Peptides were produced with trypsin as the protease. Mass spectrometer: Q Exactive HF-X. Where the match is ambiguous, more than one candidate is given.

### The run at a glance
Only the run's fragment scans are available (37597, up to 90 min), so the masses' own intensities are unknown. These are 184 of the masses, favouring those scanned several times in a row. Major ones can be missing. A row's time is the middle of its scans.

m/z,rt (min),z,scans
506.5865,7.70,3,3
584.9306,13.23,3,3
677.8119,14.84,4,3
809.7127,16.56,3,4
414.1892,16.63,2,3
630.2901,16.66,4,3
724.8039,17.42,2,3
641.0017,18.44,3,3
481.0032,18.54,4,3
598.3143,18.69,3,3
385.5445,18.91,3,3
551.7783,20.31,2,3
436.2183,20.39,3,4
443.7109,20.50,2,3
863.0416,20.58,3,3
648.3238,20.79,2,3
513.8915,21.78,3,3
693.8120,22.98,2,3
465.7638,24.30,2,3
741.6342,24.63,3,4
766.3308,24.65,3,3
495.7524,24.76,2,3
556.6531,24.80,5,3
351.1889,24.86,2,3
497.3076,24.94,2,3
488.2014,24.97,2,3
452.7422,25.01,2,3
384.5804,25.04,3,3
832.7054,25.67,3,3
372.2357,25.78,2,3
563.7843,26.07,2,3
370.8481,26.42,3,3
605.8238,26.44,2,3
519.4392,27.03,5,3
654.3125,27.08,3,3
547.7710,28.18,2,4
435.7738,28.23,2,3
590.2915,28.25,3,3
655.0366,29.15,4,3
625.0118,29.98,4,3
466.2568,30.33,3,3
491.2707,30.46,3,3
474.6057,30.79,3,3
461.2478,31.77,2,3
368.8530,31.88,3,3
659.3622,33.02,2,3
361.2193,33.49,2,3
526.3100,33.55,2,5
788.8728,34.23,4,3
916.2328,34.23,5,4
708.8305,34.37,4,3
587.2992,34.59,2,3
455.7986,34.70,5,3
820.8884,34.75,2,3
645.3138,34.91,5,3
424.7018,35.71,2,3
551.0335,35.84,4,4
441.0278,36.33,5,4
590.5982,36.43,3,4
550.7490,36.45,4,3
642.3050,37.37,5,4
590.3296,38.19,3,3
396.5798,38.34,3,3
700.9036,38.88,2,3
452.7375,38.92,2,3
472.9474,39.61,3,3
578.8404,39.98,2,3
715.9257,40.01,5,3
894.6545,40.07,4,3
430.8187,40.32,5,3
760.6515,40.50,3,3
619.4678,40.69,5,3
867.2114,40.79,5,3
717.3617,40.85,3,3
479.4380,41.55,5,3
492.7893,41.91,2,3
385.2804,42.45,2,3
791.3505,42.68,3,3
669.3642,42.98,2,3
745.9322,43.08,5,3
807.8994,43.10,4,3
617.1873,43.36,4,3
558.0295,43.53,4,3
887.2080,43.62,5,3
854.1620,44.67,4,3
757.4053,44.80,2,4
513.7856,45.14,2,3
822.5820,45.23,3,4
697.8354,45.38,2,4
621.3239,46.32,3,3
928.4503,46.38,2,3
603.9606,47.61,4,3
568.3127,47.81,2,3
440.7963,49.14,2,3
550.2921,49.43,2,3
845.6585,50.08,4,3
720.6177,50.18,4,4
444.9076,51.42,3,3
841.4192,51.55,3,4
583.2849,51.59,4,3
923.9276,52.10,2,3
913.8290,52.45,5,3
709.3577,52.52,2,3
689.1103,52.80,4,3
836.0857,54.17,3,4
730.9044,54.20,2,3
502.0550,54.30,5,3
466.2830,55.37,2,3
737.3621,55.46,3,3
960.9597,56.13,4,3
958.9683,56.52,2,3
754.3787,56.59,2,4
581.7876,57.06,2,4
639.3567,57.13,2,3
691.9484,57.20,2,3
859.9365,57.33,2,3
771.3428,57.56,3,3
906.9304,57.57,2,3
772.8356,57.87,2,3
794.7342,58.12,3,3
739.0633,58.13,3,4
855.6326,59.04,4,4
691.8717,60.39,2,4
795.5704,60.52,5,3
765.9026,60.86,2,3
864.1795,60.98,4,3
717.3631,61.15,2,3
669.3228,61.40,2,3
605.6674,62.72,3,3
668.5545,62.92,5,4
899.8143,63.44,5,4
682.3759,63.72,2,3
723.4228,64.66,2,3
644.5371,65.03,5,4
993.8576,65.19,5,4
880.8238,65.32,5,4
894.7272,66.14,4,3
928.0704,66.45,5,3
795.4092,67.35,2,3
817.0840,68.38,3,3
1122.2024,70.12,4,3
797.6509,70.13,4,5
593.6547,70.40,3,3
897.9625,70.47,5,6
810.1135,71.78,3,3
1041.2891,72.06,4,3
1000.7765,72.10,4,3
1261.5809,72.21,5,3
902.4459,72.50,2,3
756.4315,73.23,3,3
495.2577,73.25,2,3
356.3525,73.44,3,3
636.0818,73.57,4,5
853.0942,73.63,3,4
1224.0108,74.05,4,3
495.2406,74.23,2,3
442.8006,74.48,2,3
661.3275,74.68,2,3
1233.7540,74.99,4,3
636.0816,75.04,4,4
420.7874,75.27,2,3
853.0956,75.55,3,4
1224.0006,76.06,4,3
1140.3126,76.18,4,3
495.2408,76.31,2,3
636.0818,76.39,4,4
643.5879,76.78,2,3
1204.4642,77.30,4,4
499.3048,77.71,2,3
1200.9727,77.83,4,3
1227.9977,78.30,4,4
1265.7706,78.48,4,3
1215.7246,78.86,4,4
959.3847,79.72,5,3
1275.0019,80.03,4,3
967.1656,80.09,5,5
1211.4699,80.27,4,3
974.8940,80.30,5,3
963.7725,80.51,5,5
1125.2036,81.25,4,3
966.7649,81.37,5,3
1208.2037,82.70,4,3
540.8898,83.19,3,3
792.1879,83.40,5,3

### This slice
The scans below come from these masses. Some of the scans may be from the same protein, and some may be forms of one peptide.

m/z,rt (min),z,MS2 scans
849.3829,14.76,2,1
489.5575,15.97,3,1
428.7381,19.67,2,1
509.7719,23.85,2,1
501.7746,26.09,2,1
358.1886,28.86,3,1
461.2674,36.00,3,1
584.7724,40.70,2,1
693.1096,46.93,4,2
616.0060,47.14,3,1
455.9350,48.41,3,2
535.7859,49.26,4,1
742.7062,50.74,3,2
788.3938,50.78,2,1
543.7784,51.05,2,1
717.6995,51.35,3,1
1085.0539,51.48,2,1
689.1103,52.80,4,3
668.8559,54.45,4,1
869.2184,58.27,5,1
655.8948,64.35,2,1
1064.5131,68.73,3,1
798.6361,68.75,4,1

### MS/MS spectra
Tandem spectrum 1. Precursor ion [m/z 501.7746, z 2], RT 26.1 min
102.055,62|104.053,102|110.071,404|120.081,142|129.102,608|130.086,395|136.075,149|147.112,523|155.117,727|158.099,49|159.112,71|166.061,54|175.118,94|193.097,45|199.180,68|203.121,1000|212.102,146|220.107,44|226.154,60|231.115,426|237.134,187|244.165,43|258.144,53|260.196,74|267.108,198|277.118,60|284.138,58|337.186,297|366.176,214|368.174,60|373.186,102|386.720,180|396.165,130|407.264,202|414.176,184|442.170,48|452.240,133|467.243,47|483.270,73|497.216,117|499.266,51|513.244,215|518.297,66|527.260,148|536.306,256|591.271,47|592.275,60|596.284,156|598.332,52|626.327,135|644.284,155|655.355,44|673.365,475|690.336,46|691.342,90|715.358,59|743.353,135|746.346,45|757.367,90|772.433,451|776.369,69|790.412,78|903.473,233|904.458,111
Annotated peaks: 147.112 -> y1, 260.196 -> y2, 407.264 -> y3, 536.306 -> y4, 673.365 -> y5, 337.186 -> y5^2+, 772.433 -> y6, 386.720 -> y6^2+, 903.473 -> y7, 452.240 -> y7^2+, 231.115 -> b2, 467.243 -> b4, 596.284 -> b5, 743.353 -> b6, 129.102 -> y1-H2O, 130.086 -> y1-NH3, 518.297 -> y4-H2O, 655.355 -> y5-H2O, 203.121 -> a2, 715.358 -> a6, 237.134 -> internal VH, 267.108 -> internal HE, 277.118 -> internal EF, 366.176 -> internal VHE, 368.174 -> internal MVH, 396.165 -> internal HEF-H2O, 414.176 -> internal HEF, 497.216 -> internal MVHE, 513.244 -> internal VHEF, 527.260 -> internal HEFI, 102.055 -> imm. E, 104.053 -> imm. M, 110.071 -> imm. H, 120.081 -> imm. F
Best hit: VMVHEFIK
Certainty: 99%

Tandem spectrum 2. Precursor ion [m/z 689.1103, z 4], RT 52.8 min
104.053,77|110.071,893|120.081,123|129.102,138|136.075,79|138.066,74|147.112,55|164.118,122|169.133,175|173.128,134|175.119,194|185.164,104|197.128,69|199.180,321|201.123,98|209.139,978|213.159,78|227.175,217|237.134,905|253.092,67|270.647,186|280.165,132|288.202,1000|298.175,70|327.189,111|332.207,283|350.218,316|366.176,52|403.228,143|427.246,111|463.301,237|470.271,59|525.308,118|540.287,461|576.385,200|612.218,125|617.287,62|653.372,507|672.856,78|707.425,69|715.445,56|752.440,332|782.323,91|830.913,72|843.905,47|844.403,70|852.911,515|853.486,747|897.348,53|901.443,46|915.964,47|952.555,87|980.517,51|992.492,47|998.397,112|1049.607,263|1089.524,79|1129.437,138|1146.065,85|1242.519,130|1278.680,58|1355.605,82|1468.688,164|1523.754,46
Annotated peaks: 175.119 -> y1, 288.202 -> y2, 403.228 -> y3, 540.287 -> y4, 270.647 -> y4^2+, 653.372 -> y5, 327.189 -> y5^2+, 752.440 -> y6, 853.486 -> y7, 427.246 -> y7^2+, 952.555 -> y8, 1049.607 -> y9, 525.308 -> y9^2+, 1278.680 -> y12, 1523.754 -> y14, 830.913 -> y15^2+, 915.964 -> y17^2+, 1089.524 -> y20^2+, 1146.065 -> y21^2+, 237.134 -> b2, 350.218 -> b3, 463.301 -> b4, 576.385 -> b5, 707.425 -> b6, 980.517 -> b9, 672.856 -> b12^2+, 852.911 -> b16^2+, 901.443 -> b17^2+, 332.207 -> b3-H2O, 843.905 -> b16-H2O^2+, 844.403 -> b16-NH3^2+, 992.492 -> b19-H2O^2+, 209.139 -> a2, 169.133 -> internal PV-CO, 173.128 -> internal VT-CO, 185.164 -> internal VI-CO, 197.128 -> internal PV, 199.180 -> internal II-CO, 201.123 -> internal VT, 213.159 -> internal VI, 227.175 -> internal II, 253.092 -> internal HD, 280.165 -> internal PVT-H2O, 298.175 -> internal PVT, 366.176 -> internal IHD, 104.053 -> imm. M, 110.071 -> imm. H
Best hit: HVIIIMTDGLHNMGGDPVTVIHDIR
Certainty: 99%

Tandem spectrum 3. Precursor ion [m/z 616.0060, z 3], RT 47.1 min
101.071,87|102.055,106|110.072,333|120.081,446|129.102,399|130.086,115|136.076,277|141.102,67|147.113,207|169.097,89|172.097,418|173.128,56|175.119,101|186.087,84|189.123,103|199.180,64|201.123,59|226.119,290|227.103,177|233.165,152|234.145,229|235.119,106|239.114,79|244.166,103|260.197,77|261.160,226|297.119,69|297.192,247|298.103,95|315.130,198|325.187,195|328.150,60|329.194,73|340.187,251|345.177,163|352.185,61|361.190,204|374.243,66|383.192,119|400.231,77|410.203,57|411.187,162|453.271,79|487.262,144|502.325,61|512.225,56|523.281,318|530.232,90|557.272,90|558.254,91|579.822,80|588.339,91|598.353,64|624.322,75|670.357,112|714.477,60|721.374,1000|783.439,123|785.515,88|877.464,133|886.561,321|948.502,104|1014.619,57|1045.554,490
Annotated peaks: 175.119 -> y1, 400.231 -> y3, 487.262 -> y4, 624.322 -> y5, 721.374 -> y6, 361.190 -> y6^2+, 877.464 -> y8, 948.502 -> y9, 1045.554 -> y10, 523.281 -> y10^2+, 579.822 -> y11^2+, 186.087 -> b2, 315.130 -> b3, 352.185 -> y6-H2O^2+, 297.119 -> b3-H2O, 298.103 -> b3-NH3, 410.203 -> b4-H2O, 411.187 -> b4-NH3, 557.272 -> b5-H2O, 558.254 -> b5-NH3, 670.357 -> b6-H2O, 783.439 -> b7-H2O, 101.071 -> a1, 141.102 -> internal PA-CO, 169.097 -> internal PA, 226.119 -> internal PQ, 233.165 -> internal IF-CO, 235.119 -> internal PH, 261.160 -> internal IF, 325.187 -> internal PAGV, 374.243 -> internal IFL, 102.055 -> imm. E, 110.072 -> imm. H, 120.081 -> imm. F
Best hit: QGEIFLLPAGVPHSPQR
Certainty: 99%

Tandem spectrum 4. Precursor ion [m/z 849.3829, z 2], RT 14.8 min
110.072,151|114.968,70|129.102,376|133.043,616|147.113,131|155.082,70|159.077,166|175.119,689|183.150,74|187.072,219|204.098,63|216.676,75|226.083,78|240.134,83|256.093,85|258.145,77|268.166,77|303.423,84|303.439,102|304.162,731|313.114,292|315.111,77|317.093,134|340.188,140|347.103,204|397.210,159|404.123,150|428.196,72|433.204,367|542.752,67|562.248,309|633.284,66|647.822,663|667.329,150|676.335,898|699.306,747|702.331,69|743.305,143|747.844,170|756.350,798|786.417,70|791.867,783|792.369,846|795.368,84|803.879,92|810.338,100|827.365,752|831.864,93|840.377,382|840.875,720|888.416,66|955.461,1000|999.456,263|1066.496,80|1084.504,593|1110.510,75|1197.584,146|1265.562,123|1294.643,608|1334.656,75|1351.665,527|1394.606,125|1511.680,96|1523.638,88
Annotated peaks: 175.119 -> y1, 304.162 -> y2, 433.204 -> y3, 562.248 -> y4, 699.306 -> y5, 827.365 -> y6, 955.461 -> y7, 1084.504 -> y8, 542.752 -> y8^2+, 1197.584 -> y9, 1294.643 -> y10, 647.822 -> y10^2+, 1351.665 -> y11, 676.335 -> y11^2+, 1511.680 -> y12, 756.350 -> y12^2+, 791.867 -> y13^2+, 187.072 -> b2, 347.103 -> b3, 404.123 -> b4, 743.305 -> b7, 999.456 -> b9, 1265.562 -> b11, 633.284 -> b11^2+, 1394.606 -> b12, 1523.638 -> b13, 810.338 -> y6-NH3, 1066.496 -> y8-H2O, 667.329 -> y11-H2O^2+, 747.844 -> y12-NH3^2+, 159.077 -> a2, 840.377 -> precursor-H2O^2+, 840.875 -> precursor-NH3^2+, 155.082 -> internal GP, 240.134 -> internal EK-H2O, 258.145 -> internal EK, 268.166 -> internal GPL, 315.111 -> internal C[Carbamidomethyl]GP, 340.188 -> internal PLE, 397.210 -> internal GPLE, 428.196 -> internal C[Carbamidomethyl]GPL, 110.072 -> imm. H, 133.043 -> imm. C(cam), 792.369 -> y13^2+ iso1
Best hit: DAC[Carbamidomethyl]GPLEKQHEEER
Certainty: 99%

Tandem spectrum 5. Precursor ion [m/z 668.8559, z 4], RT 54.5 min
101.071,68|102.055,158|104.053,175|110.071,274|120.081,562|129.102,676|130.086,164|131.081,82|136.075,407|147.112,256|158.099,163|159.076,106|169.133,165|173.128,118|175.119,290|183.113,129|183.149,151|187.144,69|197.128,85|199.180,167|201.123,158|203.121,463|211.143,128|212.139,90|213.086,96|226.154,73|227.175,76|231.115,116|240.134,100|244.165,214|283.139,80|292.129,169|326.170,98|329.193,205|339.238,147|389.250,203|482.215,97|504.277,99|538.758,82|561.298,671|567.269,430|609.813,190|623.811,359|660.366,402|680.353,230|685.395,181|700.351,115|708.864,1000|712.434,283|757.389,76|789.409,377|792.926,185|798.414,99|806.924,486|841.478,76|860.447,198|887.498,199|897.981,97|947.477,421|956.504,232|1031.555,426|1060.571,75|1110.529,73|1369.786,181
Annotated peaks: 175.119 -> y1, 389.250 -> y3, 504.277 -> y4, 561.298 -> y5, 660.366 -> y6, 789.409 -> y7, 860.447 -> y8, 947.477 -> y9, 1060.571 -> y10, 482.215 -> b8^2+, 538.758 -> b9^2+, 567.269 -> b10^2+, 623.811 -> b11^2+, 680.353 -> b12^2+, 708.864 -> b13^2+, 757.389 -> b14^2+, 806.924 -> b15^2+, 700.351 -> b13-NH3^2+, 798.414 -> b15-NH3^2+, 897.981 -> b17-H2O^2+, 101.071 -> a1, 131.081 -> internal SA-CO, 159.076 -> internal SA, 169.133 -> internal PV-CO, 173.128 -> internal IS-CO, 183.113 -> internal IS-H2O, 197.128 -> internal PV, 199.180 -> internal IL-CO, 201.123 -> internal IS, 227.175 -> internal IL, 102.055 -> imm. E, 110.071 -> imm. H
Best hit: QRGPEEEHLGILGPVISAEVGDTIR
Certainty: 99%

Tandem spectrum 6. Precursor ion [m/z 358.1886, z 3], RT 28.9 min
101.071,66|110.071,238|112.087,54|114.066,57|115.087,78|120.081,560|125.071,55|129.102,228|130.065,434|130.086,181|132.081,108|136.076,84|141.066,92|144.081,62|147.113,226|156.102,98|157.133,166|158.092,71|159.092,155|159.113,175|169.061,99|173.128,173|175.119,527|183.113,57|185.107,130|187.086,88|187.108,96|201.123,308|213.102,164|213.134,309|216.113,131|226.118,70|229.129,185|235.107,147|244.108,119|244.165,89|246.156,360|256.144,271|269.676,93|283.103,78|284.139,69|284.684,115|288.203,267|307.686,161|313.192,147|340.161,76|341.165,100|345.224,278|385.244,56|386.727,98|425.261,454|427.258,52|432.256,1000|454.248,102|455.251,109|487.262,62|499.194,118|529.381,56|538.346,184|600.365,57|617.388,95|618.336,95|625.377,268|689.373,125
Annotated peaks: 175.119 -> y1, 288.203 -> y2, 425.261 -> y3, 213.134 -> y3^2+, 538.346 -> y4, 269.676 -> y4^2+, 625.377 -> y5, 313.192 -> y5^2+, 386.727 -> y6^2+, 169.061 -> b2-NH3, 283.103 -> b3-H2O, 101.071 -> a1, 158.092 -> a2, 110.071 -> imm. H, 112.087 -> imm. R-NH3, 120.081 -> imm. F
Best hit: QGDFSLHLR
Certainty: 99%

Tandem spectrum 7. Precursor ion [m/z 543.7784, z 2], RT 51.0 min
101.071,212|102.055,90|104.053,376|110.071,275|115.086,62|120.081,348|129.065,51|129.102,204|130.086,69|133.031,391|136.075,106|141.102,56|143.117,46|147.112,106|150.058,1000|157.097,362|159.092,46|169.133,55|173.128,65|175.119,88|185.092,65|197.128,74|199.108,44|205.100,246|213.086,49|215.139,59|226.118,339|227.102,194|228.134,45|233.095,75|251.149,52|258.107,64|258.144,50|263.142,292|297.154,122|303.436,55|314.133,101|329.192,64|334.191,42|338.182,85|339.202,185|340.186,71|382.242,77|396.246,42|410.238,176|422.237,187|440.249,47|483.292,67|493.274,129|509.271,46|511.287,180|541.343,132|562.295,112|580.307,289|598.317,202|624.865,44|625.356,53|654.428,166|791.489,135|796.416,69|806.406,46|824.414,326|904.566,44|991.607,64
Annotated peaks: 150.058 -> y1, 263.142 -> y2, 297.154 -> b3, 410.238 -> b4, 511.287 -> b5, 598.317 -> b6, 824.414 -> b8, 493.274 -> b5-H2O, 580.307 -> b6-H2O, 806.406 -> b8-H2O, 141.102 -> a2, 382.242 -> a4, 483.292 -> a5, 796.416 -> a8, 314.133 -> internal SPE, 339.202 -> internal PQL, 340.186 -> internal PEL, 440.249 -> internal PQLT, 101.071 -> imm. Q, 102.055 -> imm. E, 104.053 -> imm. M
Best hit: APQLTSPELM
Certainty: 99%

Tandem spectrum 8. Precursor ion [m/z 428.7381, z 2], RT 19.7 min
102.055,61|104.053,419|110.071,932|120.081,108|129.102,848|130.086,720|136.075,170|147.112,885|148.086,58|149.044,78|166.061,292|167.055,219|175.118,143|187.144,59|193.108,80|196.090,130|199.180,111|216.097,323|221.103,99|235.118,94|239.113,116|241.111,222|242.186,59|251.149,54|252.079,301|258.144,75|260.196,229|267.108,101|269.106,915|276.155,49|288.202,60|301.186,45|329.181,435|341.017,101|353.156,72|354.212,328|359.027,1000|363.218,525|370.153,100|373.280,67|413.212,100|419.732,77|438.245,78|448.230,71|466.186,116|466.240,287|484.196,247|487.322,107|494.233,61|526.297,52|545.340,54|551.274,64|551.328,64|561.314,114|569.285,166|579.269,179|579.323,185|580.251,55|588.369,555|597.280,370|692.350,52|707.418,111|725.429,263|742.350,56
Annotated peaks: 147.112 -> y1, 260.196 -> y2, 373.280 -> y3, 487.322 -> y4, 588.369 -> y5, 725.429 -> y6, 363.218 -> y6^2+, 269.106 -> b2, 370.153 -> b3, 484.196 -> b4, 597.280 -> b5, 129.102 -> y1-H2O, 130.086 -> y1-NH3, 242.186 -> y2-H2O, 707.418 -> y6-H2O, 354.212 -> y6-H2O^2+, 466.186 -> b4-H2O, 579.269 -> b5-H2O, 580.251 -> b5-NH3, 692.350 -> b6-H2O, 241.111 -> a2, 569.285 -> a5, 419.732 -> precursor-H2O^2+, 216.097 -> internal TN, 221.103 -> internal HT-H2O, 239.113 -> internal HT, 329.181 -> internal TNL, 353.156 -> internal HTN, 466.240 -> internal HTNL, 104.053 -> imm. M, 110.071 -> imm. H
Best hit: MHTNLLK
Certainty: 99%

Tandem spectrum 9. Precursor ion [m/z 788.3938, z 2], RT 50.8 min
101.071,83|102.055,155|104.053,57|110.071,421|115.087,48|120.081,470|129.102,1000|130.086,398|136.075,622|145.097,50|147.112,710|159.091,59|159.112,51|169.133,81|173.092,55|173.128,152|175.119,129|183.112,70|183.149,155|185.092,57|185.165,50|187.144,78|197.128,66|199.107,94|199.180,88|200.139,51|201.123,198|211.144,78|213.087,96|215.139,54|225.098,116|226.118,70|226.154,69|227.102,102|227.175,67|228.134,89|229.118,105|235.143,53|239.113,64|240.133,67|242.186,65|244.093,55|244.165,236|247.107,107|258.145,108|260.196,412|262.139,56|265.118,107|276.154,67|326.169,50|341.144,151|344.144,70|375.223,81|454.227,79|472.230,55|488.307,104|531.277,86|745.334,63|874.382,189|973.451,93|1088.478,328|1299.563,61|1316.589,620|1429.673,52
Annotated peaks: 147.112 -> y1, 260.196 -> y2, 375.223 -> y3, 488.307 -> y4, 472.230 -> b3, 745.334 -> b5, 874.382 -> b6, 973.451 -> b7, 1088.478 -> b8, 1316.589 -> b10, 1429.673 -> b11, 129.102 -> y1-H2O, 130.086 -> y1-NH3, 242.186 -> y2-H2O, 1299.563 -> b10-NH3, 344.144 -> internal EVD, 102.055 -> imm. E, 159.091 -> imm. W
Best hit: RWESWEVDLDIK
Certainty: 99%

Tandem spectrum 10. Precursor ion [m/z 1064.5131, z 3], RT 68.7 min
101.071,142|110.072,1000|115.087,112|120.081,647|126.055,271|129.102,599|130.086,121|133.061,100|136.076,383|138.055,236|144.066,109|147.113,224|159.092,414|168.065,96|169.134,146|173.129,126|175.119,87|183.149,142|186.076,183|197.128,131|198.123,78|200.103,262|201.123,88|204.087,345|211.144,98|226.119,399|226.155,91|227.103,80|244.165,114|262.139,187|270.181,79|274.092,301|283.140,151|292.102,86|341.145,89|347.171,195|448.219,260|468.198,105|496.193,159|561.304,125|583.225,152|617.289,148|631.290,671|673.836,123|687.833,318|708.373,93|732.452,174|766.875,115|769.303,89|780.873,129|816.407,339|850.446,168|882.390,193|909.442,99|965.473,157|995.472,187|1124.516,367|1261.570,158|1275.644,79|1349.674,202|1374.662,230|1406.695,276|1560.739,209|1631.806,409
Annotated peaks: 147.113 -> y1, 262.139 -> y2, 448.219 -> y3, 561.304 -> y4, 708.373 -> y5, 850.446 -> y7, 965.473 -> y8, 1349.674 -> y12, 1406.695 -> y13, 1631.806 -> y15, 816.407 -> y15^2+, 909.442 -> y16^2+, 496.193 -> b4, 583.225 -> b5, 769.303 -> b6, 882.390 -> b7, 995.472 -> b8, 1124.516 -> b9, 1261.570 -> b10, 631.290 -> b10^2+, 1374.662 -> b11, 687.833 -> b11^2+, 1560.739 -> b12, 780.873 -> b12^2+, 129.102 -> y1-H2O, 130.086 -> y1-NH3, 468.198 -> a4, 173.129 -> internal TV-CO, 198.123 -> internal PQ-CO, 201.123 -> internal TV, 226.119 -> internal PQ, 283.140 -> internal PQG, 101.071 -> imm. Q, 110.072 -> imm. H, 120.081 -> imm. F, 159.092 -> imm. W
Best hit: DGWHSWLIEHLWPQGPSTVDAAFLWDK
Certainty: 99%

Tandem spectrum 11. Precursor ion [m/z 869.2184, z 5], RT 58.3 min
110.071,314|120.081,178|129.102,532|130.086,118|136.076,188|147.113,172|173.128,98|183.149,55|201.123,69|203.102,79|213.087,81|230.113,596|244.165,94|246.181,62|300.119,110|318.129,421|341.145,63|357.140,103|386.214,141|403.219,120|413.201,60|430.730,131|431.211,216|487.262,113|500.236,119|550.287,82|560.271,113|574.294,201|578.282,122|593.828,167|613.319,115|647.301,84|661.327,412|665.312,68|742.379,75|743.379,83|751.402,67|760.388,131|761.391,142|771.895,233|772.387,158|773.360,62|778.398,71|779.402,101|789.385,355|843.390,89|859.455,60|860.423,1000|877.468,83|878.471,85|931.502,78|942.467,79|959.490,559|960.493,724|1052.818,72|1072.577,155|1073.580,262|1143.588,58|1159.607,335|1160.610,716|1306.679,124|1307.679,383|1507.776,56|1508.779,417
Annotated peaks: 147.113 -> y1, 246.181 -> y2, 173.128 -> y3^2+, 430.730 -> y8^2+, 593.828 -> y11^2+, 771.895 -> y15^2+, 1052.818 -> b29^3+, 129.102 -> y1-H2O, 130.086 -> y1-NH3, 1072.577 -> y10-NH3, 110.071 -> imm. H, 120.081 -> imm. F
Best hit: GM[Oxidation]SAQTHGLLGQFFHPFDFQVSDVHPGSDPTKPDATMVVK
Certainty: 60%

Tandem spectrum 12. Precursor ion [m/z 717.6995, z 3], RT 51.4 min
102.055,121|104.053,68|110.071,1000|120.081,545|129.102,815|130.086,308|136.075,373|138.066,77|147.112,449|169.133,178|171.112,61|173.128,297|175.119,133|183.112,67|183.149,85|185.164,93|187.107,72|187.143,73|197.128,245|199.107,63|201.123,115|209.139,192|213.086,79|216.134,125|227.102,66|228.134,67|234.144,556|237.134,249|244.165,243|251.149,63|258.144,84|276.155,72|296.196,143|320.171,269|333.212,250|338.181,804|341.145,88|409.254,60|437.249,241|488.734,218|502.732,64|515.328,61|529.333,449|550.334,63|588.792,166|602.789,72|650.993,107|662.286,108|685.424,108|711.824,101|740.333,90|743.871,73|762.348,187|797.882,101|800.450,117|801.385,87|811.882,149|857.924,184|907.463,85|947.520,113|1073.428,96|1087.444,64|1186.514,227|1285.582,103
Annotated peaks: 147.112 -> y1, 234.144 -> y2, 333.212 -> y3, 529.333 -> y5, 685.424 -> y7, 800.450 -> y8, 947.520 -> y9, 743.871 -> y14^2+, 801.385 -> y15^2+, 857.924 -> y16^2+, 907.463 -> y17^2+, 650.993 -> y18^3+, 201.123 -> b2, 338.181 -> b3, 437.249 -> b4, 550.334 -> b5, 602.789 -> b11^2+, 762.348 -> b14^2+, 811.882 -> b15^2+, 129.102 -> y1-H2O, 130.086 -> y1-NH3, 216.134 -> y2-H2O, 183.112 -> b2-H2O, 320.171 -> b3-H2O, 173.128 -> a2, 409.254 -> a4, 169.133 -> internal VP-CO, 187.107 -> internal VS, 197.128 -> internal VP, 209.139 -> internal HV-CO, 237.134 -> internal HV, 251.149 -> internal LH, 296.196 -> internal VPV, 110.071 -> imm. H, 120.081 -> imm. F
Best hit: SLHVLDTFD[Dehydrated]GHFDGVPVVSK
Certainty: 45%
Runners-up: SLHVLDT[Dehydrated]FDGHFDGVPVVSK, 35%; SLHVLD[Dehydrated]TFDGHFDGVPVVSK, 5%
These differ only in where the modification sits.

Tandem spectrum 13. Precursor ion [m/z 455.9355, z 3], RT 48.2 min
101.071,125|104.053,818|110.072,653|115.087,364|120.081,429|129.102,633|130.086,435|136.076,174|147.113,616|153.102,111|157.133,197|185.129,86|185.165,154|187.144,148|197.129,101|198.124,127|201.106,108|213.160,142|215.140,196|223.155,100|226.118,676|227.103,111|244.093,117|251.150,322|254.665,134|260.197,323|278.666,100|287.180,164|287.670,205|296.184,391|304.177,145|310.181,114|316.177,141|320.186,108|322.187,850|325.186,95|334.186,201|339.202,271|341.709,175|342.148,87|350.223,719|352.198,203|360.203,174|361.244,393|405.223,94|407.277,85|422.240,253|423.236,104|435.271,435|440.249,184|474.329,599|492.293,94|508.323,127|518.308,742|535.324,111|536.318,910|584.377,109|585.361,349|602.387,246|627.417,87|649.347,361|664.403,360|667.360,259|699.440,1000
Annotated peaks: 147.113 -> y1, 260.197 -> y2, 361.244 -> y3, 474.329 -> y4, 602.387 -> y5, 699.440 -> y6, 350.223 -> y6^2+, 185.129 -> b2, 322.187 -> b3, 435.271 -> b4, 536.318 -> b5, 667.360 -> b6, 334.186 -> b6^2+, 129.102 -> y1-H2O, 130.086 -> y1-NH3, 584.377 -> y5-H2O, 585.361 -> y5-NH3, 341.709 -> y6-NH3^2+, 304.177 -> b3-H2O, 518.308 -> b5-H2O, 649.347 -> b6-H2O, 157.133 -> a2, 407.277 -> a4, 508.323 -> a5, 187.144 -> internal LT-CO, 197.129 -> internal LT-H2O, 198.124 -> internal PQ-CO, 215.140 -> internal LT, 223.155 -> internal IH-CO, 226.118 -> internal PQ, 251.150 -> internal IH, 339.202 -> internal PQL, 352.198 -> internal HLT, 440.249 -> internal PQLT, 101.071 -> imm. Q, 104.053 -> imm. M, 110.072 -> imm. H
Best hit: AIHLTMPQLTLK
Certainty: 99%

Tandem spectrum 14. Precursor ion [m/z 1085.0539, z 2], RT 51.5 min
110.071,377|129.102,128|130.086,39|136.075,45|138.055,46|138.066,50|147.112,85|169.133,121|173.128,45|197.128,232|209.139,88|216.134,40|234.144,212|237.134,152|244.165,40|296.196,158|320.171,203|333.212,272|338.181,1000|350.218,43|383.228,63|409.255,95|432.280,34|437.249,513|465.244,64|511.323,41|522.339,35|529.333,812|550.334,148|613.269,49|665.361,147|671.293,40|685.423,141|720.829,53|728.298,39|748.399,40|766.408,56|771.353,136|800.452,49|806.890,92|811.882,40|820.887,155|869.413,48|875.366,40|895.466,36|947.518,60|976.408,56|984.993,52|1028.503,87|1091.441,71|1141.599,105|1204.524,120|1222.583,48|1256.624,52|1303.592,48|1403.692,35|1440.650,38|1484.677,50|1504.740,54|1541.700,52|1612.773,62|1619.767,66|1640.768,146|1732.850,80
Annotated peaks: 147.112 -> y1, 234.144 -> y2, 333.212 -> y3, 432.280 -> y4, 529.333 -> y5, 685.423 -> y7, 800.452 -> y8, 947.518 -> y9, 1141.599 -> y11, 1256.624 -> y12, 1403.692 -> y13, 1504.740 -> y14, 1619.767 -> y15, 1732.850 -> y16, 984.993 -> y18^2+, 338.181 -> b3, 437.249 -> b4, 550.334 -> b5, 665.361 -> b6, 766.408 -> b7, 1028.503 -> b9, 1222.583 -> b11, 1484.677 -> b13, 1541.700 -> b14, 771.353 -> b14^2+, 1640.768 -> b15, 820.887 -> b15^2+, 869.413 -> b16^2+, 129.102 -> y1-H2O, 130.086 -> y1-NH3, 216.134 -> y2-H2O, 511.323 -> y5-H2O, 320.171 -> b3-H2O, 748.399 -> b7-H2O, 895.466 -> b8-H2O, 811.882 -> b15-H2O^2+, 173.128 -> a2, 409.255 -> a4, 522.339 -> a5, 1612.773 -> a15, 169.133 -> internal VP-CO, 197.128 -> internal VP, 209.139 -> internal HV-CO, 237.134 -> internal HV, 296.196 -> internal VPV, 350.218 -> internal LHV, 383.228 -> internal PVVS, 465.244 -> internal HVLD, 110.071 -> imm. H
Best hit: SLHVLDTFDGHFDGVPVVSK
Certainty: 99%

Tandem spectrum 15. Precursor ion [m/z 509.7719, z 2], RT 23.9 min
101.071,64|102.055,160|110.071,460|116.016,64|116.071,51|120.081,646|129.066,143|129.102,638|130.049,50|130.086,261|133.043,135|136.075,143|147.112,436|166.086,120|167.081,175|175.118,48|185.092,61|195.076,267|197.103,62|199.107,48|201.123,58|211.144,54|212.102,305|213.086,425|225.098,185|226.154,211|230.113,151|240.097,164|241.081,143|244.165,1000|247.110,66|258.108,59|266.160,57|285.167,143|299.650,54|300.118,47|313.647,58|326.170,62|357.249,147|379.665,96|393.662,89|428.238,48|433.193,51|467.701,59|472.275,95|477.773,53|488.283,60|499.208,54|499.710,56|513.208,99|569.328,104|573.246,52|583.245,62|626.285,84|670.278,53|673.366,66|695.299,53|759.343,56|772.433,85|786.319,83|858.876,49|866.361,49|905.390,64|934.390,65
Compared with scan 1, the neutral mass is about 15.99 Da heavier. Shared peaks include that scan's y1, y5 and y6. Moved by the same mass: scan 1's b2 to 247.110, b6 to 759.343.
Annotated peaks: 147.112 -> y1, 673.366 -> y5, 772.433 -> y6, 247.110 -> b2, 759.343 -> b6, 129.102 -> y1-H2O, 130.086 -> y1-NH3, 477.773 -> precursor-CH4SO^2+, 513.208 -> internal M[Oxidation]VHE, 102.055 -> imm. E, 110.071 -> imm. H, 120.081 -> imm. F
Best hit: VM[Oxidation]VHEFIK
Certainty: 99%

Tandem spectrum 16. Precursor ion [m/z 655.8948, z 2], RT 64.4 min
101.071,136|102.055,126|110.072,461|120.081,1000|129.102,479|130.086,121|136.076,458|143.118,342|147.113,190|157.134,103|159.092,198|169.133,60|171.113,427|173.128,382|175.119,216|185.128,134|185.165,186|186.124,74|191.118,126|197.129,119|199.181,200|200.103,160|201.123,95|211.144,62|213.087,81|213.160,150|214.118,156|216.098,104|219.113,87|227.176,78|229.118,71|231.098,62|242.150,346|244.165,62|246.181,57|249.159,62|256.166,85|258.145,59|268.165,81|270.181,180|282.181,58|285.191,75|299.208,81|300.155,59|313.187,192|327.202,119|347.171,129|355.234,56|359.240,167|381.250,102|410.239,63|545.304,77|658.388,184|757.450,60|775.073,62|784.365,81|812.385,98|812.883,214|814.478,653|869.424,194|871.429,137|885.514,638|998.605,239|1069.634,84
Annotated peaks: 175.119 -> y1, 359.240 -> y3, 545.304 -> y5, 658.388 -> y6, 757.450 -> y7, 814.478 -> y8, 885.514 -> y9, 998.605 -> y10, 1069.634 -> y11, 171.113 -> b2, 242.150 -> b3, 313.187 -> b4, 143.118 -> a2, 285.191 -> a4, 214.118 -> internal AAA, 256.166 -> internal AAL, 270.181 -> internal GVL, 300.155 -> internal LAD, 327.202 -> internal AAAL
Best hit: VAAALAGVLADIAR
Certainty: 99%

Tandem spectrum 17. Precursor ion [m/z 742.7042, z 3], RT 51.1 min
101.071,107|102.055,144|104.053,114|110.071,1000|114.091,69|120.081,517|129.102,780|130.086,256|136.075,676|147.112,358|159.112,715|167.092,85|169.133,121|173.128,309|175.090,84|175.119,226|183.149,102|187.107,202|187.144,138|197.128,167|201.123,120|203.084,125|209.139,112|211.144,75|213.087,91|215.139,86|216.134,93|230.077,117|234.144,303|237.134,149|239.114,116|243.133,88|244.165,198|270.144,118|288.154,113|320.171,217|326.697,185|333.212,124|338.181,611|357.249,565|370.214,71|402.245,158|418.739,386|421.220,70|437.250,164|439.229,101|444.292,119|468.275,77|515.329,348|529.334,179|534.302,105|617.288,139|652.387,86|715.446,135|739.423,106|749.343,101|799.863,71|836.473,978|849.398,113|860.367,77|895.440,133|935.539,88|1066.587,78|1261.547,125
Annotated peaks: 147.112 -> y1, 234.144 -> y2, 333.212 -> y3, 529.334 -> y5, 895.440 -> y16^2+, 201.123 -> b2, 338.181 -> b3, 437.250 -> b4, 799.863 -> b14^2+, 849.398 -> b15^2+, 129.102 -> y1-H2O, 130.086 -> y1-NH3, 216.134 -> y2-H2O, 320.171 -> b3-H2O, 173.128 -> a2, 110.071 -> imm. H, 120.081 -> imm. F
Best hit: SLHVLDTFDGH[Carbamidomethyl]FDGVPVVSK
Certainty: 25%

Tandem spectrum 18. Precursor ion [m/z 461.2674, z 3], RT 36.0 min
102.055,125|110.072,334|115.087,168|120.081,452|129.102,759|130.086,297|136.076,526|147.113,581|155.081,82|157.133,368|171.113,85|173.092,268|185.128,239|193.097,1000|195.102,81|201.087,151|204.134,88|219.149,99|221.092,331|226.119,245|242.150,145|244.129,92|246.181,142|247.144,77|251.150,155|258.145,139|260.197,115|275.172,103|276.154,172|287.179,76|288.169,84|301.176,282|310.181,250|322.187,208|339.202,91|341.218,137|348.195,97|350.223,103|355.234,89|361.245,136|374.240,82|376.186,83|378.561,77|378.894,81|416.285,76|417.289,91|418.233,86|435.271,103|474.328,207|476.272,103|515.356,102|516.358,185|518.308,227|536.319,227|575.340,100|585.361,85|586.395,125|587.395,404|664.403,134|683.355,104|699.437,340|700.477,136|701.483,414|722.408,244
Relative to scan 13, this peptide measures about 16.00 Da heavier. The peaks in common include that scan's b4, b5, y1, y2, y3, y4, y6 and y6^2+. Moved by the same mass: scan 13's b6 to 683.355.
Annotated peaks: 147.113 -> y1, 260.197 -> y2, 361.245 -> y3, 474.328 -> y4, 699.437 -> y6, 350.223 -> y6^2+, 185.128 -> b2, 322.187 -> b3, 435.271 -> b4, 536.319 -> b5, 683.355 -> b6, 129.102 -> y1-H2O, 130.086 -> y1-NH3, 585.361 -> y5-NH3, 341.218 -> y6-H2O^2+, 518.308 -> b5-H2O, 157.133 -> a2, 339.202 -> internal PQL, 110.072 -> imm. H
Best hit: AIHLTM[Oxidation]PQLTLK
Certainty: 99%

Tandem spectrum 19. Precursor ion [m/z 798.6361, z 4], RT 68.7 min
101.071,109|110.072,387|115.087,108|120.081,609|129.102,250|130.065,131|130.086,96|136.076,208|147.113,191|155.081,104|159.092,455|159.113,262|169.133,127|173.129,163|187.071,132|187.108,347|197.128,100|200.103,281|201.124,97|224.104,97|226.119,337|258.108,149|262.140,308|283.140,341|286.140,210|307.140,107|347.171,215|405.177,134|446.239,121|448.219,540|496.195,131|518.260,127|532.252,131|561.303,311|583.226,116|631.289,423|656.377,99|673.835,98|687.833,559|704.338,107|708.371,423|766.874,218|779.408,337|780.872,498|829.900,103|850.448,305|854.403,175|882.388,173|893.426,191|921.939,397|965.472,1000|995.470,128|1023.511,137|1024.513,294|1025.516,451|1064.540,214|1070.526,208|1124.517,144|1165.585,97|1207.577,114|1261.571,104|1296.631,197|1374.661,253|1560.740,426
Same neutral mass as scan 10, at another charge and at about the same time. Recurring here: that scan's b12^2+, y1, y2, y3, y4, y5, y7 and y8.
Annotated peaks: 147.113 -> y1, 262.140 -> y2, 448.219 -> y3, 561.303 -> y4, 708.371 -> y5, 779.408 -> y6, 850.448 -> y7, 965.472 -> y8, 1064.540 -> y9, 1165.585 -> y10, 496.195 -> b4, 583.226 -> b5, 882.388 -> b7, 995.470 -> b8, 1124.517 -> b9, 1261.571 -> b10, 631.289 -> b10^2+, 1374.661 -> b11, 687.833 -> b11^2+, 1560.740 -> b12, 780.872 -> b12^2+, 893.426 -> b14^2+, 921.939 -> b15^2+, 129.102 -> y1-H2O, 130.086 -> y1-NH3, 1025.516 -> y18-H2O^2+, 155.081 -> internal GP, 173.129 -> internal TV-CO, 187.071 -> internal DA, 201.124 -> internal TV, 226.119 -> internal PQ, 258.108 -> internal DAA, 283.140 -> internal PQG, 286.140 -> internal PST, 405.177 -> internal DAAF, 101.071 -> imm. Q, 110.072 -> imm. H, 120.081 -> imm. F, 159.092 -> imm. W
Best hit: DGWHSWLIEHLWPQGPSTVDAAFLWDK
Certainty: 99%

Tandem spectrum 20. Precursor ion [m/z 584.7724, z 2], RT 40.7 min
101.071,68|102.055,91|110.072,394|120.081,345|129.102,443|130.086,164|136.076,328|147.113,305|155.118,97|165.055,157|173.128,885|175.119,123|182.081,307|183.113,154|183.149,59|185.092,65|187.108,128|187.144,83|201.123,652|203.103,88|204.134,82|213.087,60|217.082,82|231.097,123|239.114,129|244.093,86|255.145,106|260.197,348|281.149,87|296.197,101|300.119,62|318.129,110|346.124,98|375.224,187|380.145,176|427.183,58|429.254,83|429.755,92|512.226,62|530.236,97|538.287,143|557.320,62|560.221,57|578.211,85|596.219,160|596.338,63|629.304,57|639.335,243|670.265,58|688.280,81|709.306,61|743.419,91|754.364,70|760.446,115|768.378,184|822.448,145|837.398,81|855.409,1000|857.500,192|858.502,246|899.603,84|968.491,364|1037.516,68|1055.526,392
Annotated peaks: 182.081 -> y1, 281.149 -> y2, 231.097 -> b2, 346.124 -> b3, 560.221 -> b5, 688.280 -> b6, 213.087 -> b2-H2O, 427.183 -> b4-H2O, 670.265 -> b6-H2O, 203.103 -> a2, 318.129 -> a3, 101.071 -> imm. Q, 102.055 -> imm. E, 136.076 -> imm. Y
Best hit: TEDVDQVTVY
Certainty: 90%

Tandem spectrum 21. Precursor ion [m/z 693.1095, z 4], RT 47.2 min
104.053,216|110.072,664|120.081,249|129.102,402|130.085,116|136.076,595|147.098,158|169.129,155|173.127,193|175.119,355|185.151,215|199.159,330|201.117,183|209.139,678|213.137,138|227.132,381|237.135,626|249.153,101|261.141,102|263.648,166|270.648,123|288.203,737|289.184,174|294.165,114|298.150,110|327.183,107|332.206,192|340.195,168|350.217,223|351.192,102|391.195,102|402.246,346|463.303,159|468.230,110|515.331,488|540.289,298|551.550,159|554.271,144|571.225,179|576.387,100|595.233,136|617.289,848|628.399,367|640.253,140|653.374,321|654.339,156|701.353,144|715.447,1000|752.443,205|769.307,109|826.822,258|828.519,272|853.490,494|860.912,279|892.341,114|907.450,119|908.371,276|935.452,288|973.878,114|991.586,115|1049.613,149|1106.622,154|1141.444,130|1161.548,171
Annotated peaks: 175.119 -> y1, 288.203 -> y2, 540.289 -> y4, 270.648 -> y4^2+, 653.374 -> y5, 752.443 -> y6, 853.490 -> y7, 1049.613 -> y9, 237.135 -> b2, 350.217 -> b3, 463.303 -> b4, 576.387 -> b5, 860.912 -> b16^2+, 907.450 -> y17-NH3^2+, 332.206 -> b3-H2O, 209.139 -> a2, 104.053 -> imm. M, 110.072 -> imm. H
Best hit: HVIIIM[Oxidation]TDGLHNMGGDPVTVIHDIR
Certainty: 50%
Runners-up: HVIIIMTDGLHNM[Oxidation]GGDPVTVIHDIR, 50%
These differ only in where the modification sits.

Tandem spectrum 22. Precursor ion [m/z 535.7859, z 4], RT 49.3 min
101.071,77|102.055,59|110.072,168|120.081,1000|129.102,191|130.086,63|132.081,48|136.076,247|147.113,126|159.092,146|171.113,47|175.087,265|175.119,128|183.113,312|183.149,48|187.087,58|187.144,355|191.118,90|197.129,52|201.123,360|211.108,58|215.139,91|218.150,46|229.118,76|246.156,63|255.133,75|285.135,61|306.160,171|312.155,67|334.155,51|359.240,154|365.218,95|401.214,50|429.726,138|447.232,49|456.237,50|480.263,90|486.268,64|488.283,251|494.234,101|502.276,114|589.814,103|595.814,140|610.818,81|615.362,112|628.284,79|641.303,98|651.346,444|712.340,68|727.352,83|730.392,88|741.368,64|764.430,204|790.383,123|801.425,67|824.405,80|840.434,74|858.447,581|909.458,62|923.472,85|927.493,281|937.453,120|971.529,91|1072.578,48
Annotated peaks: 147.113 -> y1, 218.150 -> y2, 365.218 -> y3, 183.113 -> y3^2+, 502.276 -> y4, 615.362 -> y5, 730.392 -> y6, 801.425 -> y7, 401.214 -> y7^2+, 858.447 -> y8, 429.726 -> y8^2+, 971.529 -> y9, 486.268 -> y9^2+, 1072.578 -> y10, 229.118 -> b2, 129.102 -> y1-H2O, 130.086 -> y1-NH3, 840.434 -> y8-H2O, 211.108 -> b2-H2O, 790.383 -> b8-H2O, 937.453 -> b9-H2O, 102.055 -> a1, 201.123 -> a2, 171.113 -> internal IG, 187.144 -> internal LT-CO, 197.129 -> internal LT-H2O, 215.139 -> internal LT, 285.135 -> internal HF, 110.072 -> imm. H, 120.081 -> imm. F
Best hit: EVVTNHAGFLTIGADLHFAK
Certainty: 99%
From: Phospholipid transfer protein (PLTP, P55058)

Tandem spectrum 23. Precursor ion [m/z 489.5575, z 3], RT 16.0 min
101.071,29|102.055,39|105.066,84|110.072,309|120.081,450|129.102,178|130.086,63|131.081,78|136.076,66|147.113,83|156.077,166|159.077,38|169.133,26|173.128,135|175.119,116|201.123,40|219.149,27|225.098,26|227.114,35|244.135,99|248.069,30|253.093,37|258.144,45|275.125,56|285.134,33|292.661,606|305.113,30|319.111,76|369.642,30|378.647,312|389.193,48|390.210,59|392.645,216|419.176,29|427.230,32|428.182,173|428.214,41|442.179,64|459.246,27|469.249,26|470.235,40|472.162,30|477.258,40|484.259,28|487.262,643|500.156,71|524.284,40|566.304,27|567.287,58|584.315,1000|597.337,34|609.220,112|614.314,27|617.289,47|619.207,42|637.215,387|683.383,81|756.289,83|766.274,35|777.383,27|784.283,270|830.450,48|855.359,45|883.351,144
Annotated peaks: 175.119 -> y1, 390.210 -> y3, 487.262 -> y4, 244.135 -> y4^2+, 584.315 -> y5, 292.661 -> y5^2+, 683.383 -> y6, 830.450 -> y7, 484.259 -> y8^2+, 248.069 -> b2, 500.156 -> b4, 637.215 -> b5, 319.111 -> b5^2+, 784.283 -> b6, 392.645 -> b6^2+, 883.351 -> b7, 442.179 -> b7^2+, 469.249 -> y4-H2O, 470.235 -> y4-NH3, 566.304 -> y5-H2O, 567.287 -> y5-NH3, 619.207 -> b5-H2O, 766.274 -> b6-H2O, 472.162 -> a4, 609.220 -> a5, 756.289 -> a6, 855.359 -> a7, 225.098 -> internal DH-CO, 253.093 -> internal DH, 275.125 -> internal HH, 285.134 -> internal HF, 101.071 -> imm. Q, 110.072 -> imm. H, 120.081 -> imm. F
Best hit: SC[Carbamidomethyl]DHHFVPPSQR
Certainty: 99%

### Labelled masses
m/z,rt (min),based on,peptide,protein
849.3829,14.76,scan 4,DAC[Carbamidomethyl]GPLEKQHEEER,-
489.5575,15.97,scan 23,SC[Carbamidomethyl]DHHFVPPSQR,-
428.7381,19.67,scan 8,MHTNLLK,-
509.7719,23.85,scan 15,VM[Oxidation]VHEFIK,-
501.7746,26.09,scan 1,VMVHEFIK,-
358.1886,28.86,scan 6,QGDFSLHLR,-
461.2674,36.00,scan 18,AIHLTM[Oxidation]PQLTLK,-
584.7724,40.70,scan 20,TEDVDQVTVY,-
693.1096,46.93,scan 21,HVIIIM[Oxidation]TDGLHNMGGDPVTVIHDIR (site uncertain),-
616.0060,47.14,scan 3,QGEIFLLPAGVPHSPQR,-
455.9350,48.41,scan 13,AIHLTMPQLTLK,-
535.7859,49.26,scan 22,EVVTNHAGFLTIGADLHFAK,PLTP
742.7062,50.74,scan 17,SLHVLDTFDGH[Carbamidomethyl]FDGVPVVSK (only a guess),-
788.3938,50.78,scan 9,RWESWEVDLDIK,-
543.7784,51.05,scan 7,APQLTSPELM,-
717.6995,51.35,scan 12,SLHVLDTFD[Dehydrated]GHFDGVPVVSK (site uncertain),-
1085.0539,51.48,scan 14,SLHVLDTFDGHFDGVPVVSK,-
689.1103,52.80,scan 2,HVIIIMTDGLHNMGGDPVTVIHDIR,-
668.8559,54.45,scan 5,QRGPEEEHLGILGPVISAEVGDTIR,-
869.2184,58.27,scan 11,GM[Oxidation]SAQTHGLLGQFFHPFDFQVSDVHPGSDPTKPDATMVVK (uncertain),-
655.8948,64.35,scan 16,VAAALAGVLADIAR,-
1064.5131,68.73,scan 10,DGWHSWLIEHLWPQGPSTVDAAFLWDK,-
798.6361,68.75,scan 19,DGWHSWLIEHLWPQGPSTVDAAFLWDK,-